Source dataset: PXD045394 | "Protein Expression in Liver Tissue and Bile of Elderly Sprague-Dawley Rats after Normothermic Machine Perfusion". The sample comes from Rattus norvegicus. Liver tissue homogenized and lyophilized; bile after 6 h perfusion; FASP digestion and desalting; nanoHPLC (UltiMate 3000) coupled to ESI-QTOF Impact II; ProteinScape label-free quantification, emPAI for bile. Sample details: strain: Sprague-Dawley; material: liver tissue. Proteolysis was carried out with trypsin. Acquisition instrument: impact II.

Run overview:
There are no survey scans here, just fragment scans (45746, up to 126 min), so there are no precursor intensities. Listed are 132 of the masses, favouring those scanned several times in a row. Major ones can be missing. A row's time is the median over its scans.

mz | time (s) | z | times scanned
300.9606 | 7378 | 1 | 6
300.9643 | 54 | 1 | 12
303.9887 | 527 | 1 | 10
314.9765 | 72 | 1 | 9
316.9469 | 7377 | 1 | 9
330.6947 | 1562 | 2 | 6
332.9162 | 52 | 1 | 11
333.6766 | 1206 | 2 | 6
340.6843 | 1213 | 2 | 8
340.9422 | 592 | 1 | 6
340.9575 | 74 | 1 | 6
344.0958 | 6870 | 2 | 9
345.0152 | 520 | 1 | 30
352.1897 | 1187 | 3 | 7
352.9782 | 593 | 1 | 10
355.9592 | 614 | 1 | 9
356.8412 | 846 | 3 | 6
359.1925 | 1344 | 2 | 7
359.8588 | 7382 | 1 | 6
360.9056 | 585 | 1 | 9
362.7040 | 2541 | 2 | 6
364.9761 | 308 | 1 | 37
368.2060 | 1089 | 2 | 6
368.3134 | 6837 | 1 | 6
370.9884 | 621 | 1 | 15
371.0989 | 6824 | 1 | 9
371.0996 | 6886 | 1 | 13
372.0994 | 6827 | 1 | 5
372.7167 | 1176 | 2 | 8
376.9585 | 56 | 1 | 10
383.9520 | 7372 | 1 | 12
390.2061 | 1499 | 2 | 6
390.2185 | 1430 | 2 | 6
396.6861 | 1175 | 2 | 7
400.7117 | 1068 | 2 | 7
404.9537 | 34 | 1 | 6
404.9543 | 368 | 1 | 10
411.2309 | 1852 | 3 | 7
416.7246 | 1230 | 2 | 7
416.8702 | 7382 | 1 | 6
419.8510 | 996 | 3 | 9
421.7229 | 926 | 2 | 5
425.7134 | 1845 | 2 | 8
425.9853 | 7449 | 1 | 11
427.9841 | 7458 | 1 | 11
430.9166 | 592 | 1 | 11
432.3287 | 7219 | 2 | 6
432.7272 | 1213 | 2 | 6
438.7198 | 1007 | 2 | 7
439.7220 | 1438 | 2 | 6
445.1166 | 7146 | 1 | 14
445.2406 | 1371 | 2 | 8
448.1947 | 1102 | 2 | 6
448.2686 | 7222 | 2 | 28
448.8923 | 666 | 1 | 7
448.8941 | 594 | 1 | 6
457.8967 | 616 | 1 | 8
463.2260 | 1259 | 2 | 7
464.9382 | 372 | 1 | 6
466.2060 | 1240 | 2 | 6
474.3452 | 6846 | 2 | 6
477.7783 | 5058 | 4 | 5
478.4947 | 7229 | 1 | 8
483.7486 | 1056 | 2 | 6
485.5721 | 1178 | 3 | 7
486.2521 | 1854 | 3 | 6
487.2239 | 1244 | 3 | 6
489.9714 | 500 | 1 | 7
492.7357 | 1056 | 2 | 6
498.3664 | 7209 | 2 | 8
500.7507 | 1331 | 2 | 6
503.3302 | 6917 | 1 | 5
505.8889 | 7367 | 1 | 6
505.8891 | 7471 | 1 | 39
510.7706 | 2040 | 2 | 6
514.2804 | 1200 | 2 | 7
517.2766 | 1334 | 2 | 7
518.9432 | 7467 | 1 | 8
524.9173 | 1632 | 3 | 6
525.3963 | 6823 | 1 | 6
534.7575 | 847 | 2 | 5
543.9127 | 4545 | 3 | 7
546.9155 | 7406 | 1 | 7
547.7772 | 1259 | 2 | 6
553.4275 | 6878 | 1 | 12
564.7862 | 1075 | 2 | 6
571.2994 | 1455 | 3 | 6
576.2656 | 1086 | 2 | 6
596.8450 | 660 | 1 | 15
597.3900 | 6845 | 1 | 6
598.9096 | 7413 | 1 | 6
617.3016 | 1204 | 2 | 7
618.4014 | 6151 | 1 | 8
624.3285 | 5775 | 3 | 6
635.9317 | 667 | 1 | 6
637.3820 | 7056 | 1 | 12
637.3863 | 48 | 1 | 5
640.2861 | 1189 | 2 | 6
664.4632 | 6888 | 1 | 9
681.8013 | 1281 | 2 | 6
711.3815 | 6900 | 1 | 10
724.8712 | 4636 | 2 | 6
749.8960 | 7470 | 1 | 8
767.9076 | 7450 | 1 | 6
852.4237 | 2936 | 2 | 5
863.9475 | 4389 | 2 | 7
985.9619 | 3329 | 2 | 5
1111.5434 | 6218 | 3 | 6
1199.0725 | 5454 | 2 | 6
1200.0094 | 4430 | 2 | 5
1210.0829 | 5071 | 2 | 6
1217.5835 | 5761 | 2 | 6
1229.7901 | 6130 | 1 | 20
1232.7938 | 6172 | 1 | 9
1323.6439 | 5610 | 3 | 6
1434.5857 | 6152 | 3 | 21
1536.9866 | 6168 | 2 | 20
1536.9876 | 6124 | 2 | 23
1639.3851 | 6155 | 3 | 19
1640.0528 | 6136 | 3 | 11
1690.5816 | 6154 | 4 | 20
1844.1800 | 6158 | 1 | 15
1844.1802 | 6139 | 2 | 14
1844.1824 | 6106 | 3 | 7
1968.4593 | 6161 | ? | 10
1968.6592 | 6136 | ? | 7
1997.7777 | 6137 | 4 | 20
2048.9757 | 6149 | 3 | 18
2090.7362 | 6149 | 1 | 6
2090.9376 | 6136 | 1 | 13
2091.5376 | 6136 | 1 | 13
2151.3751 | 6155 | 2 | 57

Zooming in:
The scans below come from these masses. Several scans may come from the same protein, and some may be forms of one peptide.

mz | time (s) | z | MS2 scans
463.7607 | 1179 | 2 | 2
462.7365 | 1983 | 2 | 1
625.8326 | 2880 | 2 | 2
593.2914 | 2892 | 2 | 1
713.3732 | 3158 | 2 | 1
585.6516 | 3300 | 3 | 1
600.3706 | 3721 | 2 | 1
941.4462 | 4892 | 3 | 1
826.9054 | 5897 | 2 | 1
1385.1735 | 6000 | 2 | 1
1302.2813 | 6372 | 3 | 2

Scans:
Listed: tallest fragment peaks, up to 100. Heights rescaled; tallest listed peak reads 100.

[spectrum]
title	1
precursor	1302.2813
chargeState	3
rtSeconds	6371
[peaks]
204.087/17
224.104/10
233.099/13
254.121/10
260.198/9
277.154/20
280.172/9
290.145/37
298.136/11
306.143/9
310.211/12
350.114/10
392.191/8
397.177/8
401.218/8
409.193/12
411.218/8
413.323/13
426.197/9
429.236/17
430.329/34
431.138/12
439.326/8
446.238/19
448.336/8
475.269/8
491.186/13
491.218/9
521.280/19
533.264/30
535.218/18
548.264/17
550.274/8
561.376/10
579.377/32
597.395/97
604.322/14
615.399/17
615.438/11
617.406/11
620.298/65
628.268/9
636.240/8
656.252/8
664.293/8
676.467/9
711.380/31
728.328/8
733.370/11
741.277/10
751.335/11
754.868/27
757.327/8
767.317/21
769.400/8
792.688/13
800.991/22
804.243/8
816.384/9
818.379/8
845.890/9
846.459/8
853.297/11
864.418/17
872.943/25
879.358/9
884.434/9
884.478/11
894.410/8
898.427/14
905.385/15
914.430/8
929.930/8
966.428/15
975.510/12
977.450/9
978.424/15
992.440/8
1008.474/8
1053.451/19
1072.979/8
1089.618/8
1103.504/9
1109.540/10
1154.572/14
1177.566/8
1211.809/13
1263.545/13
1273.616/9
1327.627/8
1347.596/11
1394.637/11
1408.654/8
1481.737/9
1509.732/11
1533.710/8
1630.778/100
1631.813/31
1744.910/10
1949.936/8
Best hit: YLGDVDATMSILDISMMTGFIPDTNDLELLSSGVDR [90%]
Ions assigned: b2 277.154, y2 290.145, internal-TGF 306.143, y4 446.238, y5 533.264, b5 548.264, y6 620.298, y7 733.370, y8 846.459, b9 966.428, y9 975.510, b10 1053.451, b13 1394.637, y14 1533.710, y15 1630.778

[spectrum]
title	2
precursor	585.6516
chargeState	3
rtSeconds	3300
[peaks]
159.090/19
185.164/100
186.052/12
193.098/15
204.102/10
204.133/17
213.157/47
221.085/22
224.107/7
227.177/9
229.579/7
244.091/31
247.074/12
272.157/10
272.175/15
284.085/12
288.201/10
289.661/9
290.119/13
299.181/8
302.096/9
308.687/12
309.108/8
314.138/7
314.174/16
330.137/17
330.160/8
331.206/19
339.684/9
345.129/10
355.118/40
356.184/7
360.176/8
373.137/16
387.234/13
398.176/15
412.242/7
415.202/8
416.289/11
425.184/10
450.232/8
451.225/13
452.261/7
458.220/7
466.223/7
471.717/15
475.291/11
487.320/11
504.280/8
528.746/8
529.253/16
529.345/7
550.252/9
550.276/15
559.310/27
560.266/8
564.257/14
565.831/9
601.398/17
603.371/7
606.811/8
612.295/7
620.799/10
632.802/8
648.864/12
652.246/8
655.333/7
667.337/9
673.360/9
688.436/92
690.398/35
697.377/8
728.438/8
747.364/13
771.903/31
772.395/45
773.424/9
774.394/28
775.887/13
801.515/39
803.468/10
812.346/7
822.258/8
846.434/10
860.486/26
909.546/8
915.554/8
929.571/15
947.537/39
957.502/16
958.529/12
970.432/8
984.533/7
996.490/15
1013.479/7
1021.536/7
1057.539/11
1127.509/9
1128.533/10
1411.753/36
Best hit: VLMDGVRPSSPEALVGK [99%]
Ions assigned: a2 185.164, y2 204.133, b2 213.157, y6++ 308.687, y4 416.289, y5 487.320, y13++ 648.864, y14-H2O++ 697.377, y15++ 771.903, y10 984.533, y14 1411.753

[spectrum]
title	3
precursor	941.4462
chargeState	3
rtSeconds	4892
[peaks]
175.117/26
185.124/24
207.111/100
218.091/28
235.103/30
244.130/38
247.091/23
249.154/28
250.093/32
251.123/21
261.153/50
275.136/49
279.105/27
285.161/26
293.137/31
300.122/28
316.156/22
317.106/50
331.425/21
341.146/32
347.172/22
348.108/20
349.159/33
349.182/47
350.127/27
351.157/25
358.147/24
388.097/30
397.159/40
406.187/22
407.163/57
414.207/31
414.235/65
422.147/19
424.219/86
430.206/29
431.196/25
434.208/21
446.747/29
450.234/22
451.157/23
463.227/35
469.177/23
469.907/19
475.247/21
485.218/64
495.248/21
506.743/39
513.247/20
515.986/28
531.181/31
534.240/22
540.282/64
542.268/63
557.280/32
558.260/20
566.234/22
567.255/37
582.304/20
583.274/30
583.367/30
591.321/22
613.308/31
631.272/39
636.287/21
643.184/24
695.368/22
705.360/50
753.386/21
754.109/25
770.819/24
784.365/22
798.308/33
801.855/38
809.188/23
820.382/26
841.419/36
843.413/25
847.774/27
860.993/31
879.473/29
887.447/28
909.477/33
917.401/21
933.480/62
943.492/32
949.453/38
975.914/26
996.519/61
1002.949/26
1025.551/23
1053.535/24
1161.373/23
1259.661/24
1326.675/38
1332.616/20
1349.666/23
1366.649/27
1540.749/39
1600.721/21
Best hit: unidentified

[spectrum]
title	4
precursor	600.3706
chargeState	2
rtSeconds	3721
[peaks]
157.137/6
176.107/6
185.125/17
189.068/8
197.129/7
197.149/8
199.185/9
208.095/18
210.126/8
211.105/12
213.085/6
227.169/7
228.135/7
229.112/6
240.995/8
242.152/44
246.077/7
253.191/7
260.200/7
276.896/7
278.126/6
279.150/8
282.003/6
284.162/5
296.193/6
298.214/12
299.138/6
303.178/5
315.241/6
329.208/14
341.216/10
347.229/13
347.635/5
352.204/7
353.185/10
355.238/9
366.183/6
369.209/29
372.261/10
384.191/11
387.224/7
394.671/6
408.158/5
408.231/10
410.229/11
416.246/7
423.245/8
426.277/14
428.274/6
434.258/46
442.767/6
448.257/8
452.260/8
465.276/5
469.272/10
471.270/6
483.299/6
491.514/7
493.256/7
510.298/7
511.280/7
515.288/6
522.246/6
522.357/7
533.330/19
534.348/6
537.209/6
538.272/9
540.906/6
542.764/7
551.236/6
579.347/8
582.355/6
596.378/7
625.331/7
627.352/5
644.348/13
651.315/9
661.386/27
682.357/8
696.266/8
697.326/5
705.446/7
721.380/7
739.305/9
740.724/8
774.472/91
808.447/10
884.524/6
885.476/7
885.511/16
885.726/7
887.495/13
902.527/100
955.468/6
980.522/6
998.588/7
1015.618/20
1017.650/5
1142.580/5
Best hit: ALLQIRAMRK [80%]; another sequence or form [20%]
Ions assigned: b2 185.125, b3 298.214, b4 426.277, y3 434.258, internal-RAMR 515.288, y5 661.386, y6 774.472, y7-NH3 885.511, y7 902.527, y8-NH3 998.588, y8 1015.618

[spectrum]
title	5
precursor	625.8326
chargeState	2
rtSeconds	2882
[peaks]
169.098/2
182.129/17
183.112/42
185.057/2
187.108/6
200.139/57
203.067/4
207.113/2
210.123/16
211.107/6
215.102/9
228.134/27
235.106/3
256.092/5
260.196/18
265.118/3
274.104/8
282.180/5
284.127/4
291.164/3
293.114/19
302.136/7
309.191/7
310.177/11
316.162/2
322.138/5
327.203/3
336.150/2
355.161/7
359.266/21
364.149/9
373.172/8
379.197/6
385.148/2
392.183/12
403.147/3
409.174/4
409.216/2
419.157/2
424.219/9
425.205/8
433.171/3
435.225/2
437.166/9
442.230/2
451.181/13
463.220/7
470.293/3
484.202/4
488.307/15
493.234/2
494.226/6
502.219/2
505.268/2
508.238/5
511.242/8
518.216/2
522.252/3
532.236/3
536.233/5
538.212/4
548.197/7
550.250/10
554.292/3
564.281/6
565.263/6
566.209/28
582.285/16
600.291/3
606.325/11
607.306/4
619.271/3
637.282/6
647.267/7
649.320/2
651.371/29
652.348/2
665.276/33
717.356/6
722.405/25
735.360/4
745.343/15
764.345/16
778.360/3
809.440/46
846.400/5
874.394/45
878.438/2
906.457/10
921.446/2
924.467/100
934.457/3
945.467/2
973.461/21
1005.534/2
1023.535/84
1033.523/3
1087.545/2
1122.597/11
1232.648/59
Best hit: QVVDSAYEVIK [99%]
Ions assigned: internal-DS-H2O 185.057, internal-VD-CO 187.108, a2 200.139, internal-DS 203.067, internal-AY-CO 207.113, b2-H2O 210.123, b2-NH3 211.107, internal-VD 215.102, b2 228.134, internal-AY 235.106, internal-DSA-H2O 256.092, y2 260.196, internal-YE-CO 265.118, internal-DSA 274.104, internal-YE 293.114, internal-VDS 302.136, b3-H2O 309.191, b3-NH3 310.177, internal-SAY 322.138, b3 327.203, y3 359.266, internal-AYE 364.149, internal-VDSA 373.172, internal-YEV 392.183, b4-H2O 424.219, b4-NH3 425.205, internal-DSAY 437.166, b4 442.230, internal-SAYE 451.181, internal-AYEV 463.220, y4-H2O 470.293, y4 488.307, internal-YEVI 505.268, b6-H2O 582.285, y5 651.371, y6 722.405, y7 809.440, b8-H2O 874.394, y8-H2O 906.457, y8 924.467, b9-H2O 973.461, y9 1023.535, y10 1122.597

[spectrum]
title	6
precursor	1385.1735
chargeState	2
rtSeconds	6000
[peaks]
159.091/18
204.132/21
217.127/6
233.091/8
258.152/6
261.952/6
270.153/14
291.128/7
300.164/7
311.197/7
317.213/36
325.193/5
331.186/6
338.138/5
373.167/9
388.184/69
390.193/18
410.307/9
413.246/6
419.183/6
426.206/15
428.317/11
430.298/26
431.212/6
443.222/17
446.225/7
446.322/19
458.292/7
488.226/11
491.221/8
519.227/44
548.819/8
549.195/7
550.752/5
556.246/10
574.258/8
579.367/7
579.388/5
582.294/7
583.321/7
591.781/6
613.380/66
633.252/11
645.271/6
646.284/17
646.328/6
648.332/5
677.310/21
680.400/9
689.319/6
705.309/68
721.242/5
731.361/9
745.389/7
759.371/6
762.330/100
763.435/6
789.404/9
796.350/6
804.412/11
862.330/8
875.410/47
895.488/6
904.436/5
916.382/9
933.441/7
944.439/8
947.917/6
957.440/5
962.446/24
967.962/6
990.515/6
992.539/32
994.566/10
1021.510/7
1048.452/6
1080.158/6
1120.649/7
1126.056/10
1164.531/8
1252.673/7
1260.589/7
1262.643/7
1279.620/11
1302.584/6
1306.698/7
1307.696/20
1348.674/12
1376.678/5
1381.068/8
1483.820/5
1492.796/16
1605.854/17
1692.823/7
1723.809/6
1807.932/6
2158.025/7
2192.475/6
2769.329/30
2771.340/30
Best hit: [Gln->pyro-Glu]-QYLMWGLSSDLWGEKPNTSYIIGK [99%]
Ions assigned: imm(W) 159.091, y2 204.132, y3 317.213, b3 388.184, y4 430.298, internal-LMW 431.212, b4 519.227, a5 677.310, y6 680.400, b5 705.309, b6 762.330, y7-H2O 763.435, b7 875.410, y8 895.488, b8-H2O 944.439, b8 962.446, y9 992.539, y10 1120.649, y20++ 1126.056, y12 1306.698, p-NH3++ 1376.678, y13 1492.796, y14 1605.854, y16 1807.932

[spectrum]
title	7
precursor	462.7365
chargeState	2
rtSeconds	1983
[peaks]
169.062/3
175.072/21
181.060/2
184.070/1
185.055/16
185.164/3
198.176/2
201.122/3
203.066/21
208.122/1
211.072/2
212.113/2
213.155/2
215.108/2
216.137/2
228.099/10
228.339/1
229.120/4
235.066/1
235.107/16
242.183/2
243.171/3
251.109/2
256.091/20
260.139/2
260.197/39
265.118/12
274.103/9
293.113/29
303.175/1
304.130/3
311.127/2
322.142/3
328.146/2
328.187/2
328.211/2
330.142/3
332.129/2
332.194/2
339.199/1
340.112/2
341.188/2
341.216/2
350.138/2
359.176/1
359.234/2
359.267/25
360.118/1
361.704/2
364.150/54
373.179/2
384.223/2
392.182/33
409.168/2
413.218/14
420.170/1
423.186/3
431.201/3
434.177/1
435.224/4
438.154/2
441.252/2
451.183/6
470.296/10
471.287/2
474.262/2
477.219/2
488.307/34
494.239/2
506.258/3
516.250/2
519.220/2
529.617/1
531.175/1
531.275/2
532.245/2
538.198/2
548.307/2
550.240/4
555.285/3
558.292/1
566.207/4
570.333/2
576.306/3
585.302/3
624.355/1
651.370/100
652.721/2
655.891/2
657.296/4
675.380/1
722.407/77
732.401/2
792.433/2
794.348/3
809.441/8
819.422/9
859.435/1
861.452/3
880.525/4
Relative to scan 5, this peptide measures about 326.19 Da lighter. The peaks in common include scan 5's y2, y3, y4, y5, y6 and y7.
Best hit: DSAYEVIK [99%]
Ions assigned: a2 175.072, b2-H2O 185.055, b2 203.066, internal-AY 235.107, y2-NH3 243.171, b3-H2O 256.091, y2 260.197, internal-YE-CO 265.118, b3 274.103, internal-YE 293.113, internal-SAY-H2O 304.130, internal-SAY 322.142, y3 359.267, y6++ 361.704, internal-AYE 364.150, internal-YEV 392.182, internal-SAYE 451.183, y4-H2O 470.296, y4 488.307, b5 566.207, y5 651.370, y6 722.407, y7 809.441

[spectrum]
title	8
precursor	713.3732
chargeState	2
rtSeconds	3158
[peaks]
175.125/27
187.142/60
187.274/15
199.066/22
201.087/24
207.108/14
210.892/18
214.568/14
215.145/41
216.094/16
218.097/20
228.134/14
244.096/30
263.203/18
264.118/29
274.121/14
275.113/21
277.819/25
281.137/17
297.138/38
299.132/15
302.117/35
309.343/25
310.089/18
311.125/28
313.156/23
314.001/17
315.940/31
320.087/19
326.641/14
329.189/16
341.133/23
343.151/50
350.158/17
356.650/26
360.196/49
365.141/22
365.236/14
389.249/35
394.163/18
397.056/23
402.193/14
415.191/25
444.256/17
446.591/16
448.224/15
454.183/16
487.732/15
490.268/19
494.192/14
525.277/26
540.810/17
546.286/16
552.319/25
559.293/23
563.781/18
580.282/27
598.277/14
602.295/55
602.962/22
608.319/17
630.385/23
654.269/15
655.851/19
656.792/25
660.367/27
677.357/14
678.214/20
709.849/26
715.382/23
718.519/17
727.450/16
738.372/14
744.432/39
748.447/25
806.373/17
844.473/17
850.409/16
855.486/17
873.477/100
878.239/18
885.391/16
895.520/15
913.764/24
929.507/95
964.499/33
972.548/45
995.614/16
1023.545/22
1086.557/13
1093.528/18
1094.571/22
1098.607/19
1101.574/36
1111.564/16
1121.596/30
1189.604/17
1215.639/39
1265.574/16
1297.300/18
Best hit: VAYYTLIGANGQR [60%]; another sequence or form [40%]
Ions assigned: y3 360.196, b5 598.277, y6 602.295, y7 715.382, y9 929.507

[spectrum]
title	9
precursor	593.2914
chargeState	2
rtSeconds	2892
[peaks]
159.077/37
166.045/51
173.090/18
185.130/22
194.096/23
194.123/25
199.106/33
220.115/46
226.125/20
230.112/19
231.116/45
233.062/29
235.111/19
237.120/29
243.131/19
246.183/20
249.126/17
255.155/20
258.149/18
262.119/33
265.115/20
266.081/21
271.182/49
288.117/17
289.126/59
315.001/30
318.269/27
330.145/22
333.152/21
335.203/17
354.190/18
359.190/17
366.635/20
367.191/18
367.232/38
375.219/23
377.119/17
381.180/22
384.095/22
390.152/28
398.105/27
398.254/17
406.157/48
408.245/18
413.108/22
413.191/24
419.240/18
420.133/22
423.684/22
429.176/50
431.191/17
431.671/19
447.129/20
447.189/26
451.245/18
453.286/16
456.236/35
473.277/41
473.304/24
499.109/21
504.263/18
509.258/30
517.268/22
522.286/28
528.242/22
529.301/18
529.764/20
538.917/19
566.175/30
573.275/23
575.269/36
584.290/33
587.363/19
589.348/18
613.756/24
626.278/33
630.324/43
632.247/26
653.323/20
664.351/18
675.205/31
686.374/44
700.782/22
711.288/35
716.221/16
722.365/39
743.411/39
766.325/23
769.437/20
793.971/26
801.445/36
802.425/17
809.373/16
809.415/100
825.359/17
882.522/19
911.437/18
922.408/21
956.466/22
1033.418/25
Best hit: QTFSAEFEVK [90%]
Ions assigned: b2 230.112, y2 246.183, y3 375.219, b4-NH3 447.189, y4 522.286, p-H2O++ 584.290, y6 722.365, y8 956.466

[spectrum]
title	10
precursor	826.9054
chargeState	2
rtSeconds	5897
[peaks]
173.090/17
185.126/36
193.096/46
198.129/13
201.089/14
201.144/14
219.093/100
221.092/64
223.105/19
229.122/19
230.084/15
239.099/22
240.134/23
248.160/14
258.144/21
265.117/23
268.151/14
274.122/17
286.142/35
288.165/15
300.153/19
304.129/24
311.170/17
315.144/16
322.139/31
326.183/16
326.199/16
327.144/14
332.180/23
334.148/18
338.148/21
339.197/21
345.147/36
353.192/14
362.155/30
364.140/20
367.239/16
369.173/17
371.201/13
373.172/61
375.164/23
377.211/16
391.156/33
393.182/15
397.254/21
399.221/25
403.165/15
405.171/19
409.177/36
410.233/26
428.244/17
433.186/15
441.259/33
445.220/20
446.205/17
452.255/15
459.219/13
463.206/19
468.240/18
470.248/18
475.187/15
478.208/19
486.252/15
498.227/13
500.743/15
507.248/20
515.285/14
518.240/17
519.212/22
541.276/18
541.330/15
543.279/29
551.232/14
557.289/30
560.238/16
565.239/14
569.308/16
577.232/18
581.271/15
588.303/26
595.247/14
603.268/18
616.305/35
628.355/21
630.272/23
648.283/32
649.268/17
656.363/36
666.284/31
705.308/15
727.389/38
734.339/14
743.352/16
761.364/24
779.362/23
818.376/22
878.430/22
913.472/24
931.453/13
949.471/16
Best hit: GYTSWAIGLSVADLAE [80%]; GYTSWAIGLSVADIAE [20%]
Ions assigned, assuming the first: a2 193.096, y2-H2O 201.089, y2 219.093, b2 221.092, internal-GLS-H2O 240.134, internal-GLS 258.144, internal-ADL 300.153, b3-H2O 304.129, b3 322.139, y3 332.180, internal-SVAD 373.172, internal-TSW 375.164, b4-H2O 391.156, internal-VADL 399.221, b4 409.177, y5 518.240, b5-H2O 577.232, b5 595.247, b6-H2O 648.283, b6 666.284, b7-H2O 761.364, b7 779.362, b8-H2O 818.376, b9-H2O 931.453, b9 949.471

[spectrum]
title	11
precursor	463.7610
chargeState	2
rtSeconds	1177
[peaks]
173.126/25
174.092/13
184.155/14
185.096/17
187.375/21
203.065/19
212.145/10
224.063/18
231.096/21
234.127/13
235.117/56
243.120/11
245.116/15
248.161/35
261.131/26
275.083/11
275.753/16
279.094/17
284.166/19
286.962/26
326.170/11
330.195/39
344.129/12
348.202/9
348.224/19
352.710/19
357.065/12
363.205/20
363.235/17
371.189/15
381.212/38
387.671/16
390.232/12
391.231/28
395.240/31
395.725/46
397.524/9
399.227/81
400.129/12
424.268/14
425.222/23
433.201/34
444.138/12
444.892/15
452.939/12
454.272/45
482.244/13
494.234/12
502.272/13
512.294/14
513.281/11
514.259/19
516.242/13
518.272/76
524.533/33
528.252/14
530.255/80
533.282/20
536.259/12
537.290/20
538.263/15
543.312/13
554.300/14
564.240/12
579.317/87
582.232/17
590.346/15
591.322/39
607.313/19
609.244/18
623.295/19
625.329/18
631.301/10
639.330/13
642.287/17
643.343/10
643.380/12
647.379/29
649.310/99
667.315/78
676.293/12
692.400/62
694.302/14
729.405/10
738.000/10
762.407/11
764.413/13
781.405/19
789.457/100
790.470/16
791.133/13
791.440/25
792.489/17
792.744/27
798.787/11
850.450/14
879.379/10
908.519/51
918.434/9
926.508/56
Best hit: HPISTMIK [98%]
Ions assigned: b2 235.117, b3-H2O 330.195, b3 348.202, y3 391.231, b5-H2O 518.272, y5 579.317, a6 639.330, internal-PISTMI 643.343, b6-H2O 649.310, b6 667.315, y6 692.400, b7-H2O 762.407, y7 789.457, p 926.508

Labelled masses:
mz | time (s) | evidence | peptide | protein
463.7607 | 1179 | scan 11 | HPISTMIK | Ldha
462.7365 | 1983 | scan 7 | DSAYEVIK | Ldha (or a close relative)
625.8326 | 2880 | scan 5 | QVVDSAYEVIK | Ldha
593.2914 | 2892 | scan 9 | QTFSAEFEVK | C3
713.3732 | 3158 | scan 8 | VAYYTLIGANGQR (uncertain) | C3, if the peptide is right
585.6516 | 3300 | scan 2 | VLMDGVRPSSPEALVGK | C3
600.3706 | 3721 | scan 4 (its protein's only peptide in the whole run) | ALLQIRAMRK (uncertain) | Rnf157, if the peptide is right (rests on one peptide)
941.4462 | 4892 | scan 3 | unlabelled | -
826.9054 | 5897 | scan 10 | GYTSWAIGLSVADLAE (I or L uncertain) | Ldha
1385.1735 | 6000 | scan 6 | [Gln->pyro-Glu]-QYLMWGLSSDLWGEKPNTSYIIGK | C3
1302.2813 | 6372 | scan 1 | YLGDVDATMSILDISMMTGFIPDTNDLELLSSGVDR | C3

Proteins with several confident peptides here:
- Scans 1, 2, 6 and 9: 4 peptides of Complement C3 (C3, P01026). These scans cover residues 216-225, 306-322, 1392-1427 and 1601-1624 of its 1663 residues. Scan 8 may belong here too.
- Scans 5, 7, 10 and 11: 4 peptides of L-lactate dehydrogenase A chain (Ldha, P04642). These scans cover residues 233-243, 246-261 and 271-278 of its 332 residues. 1 of the peptides could also come from a close relative.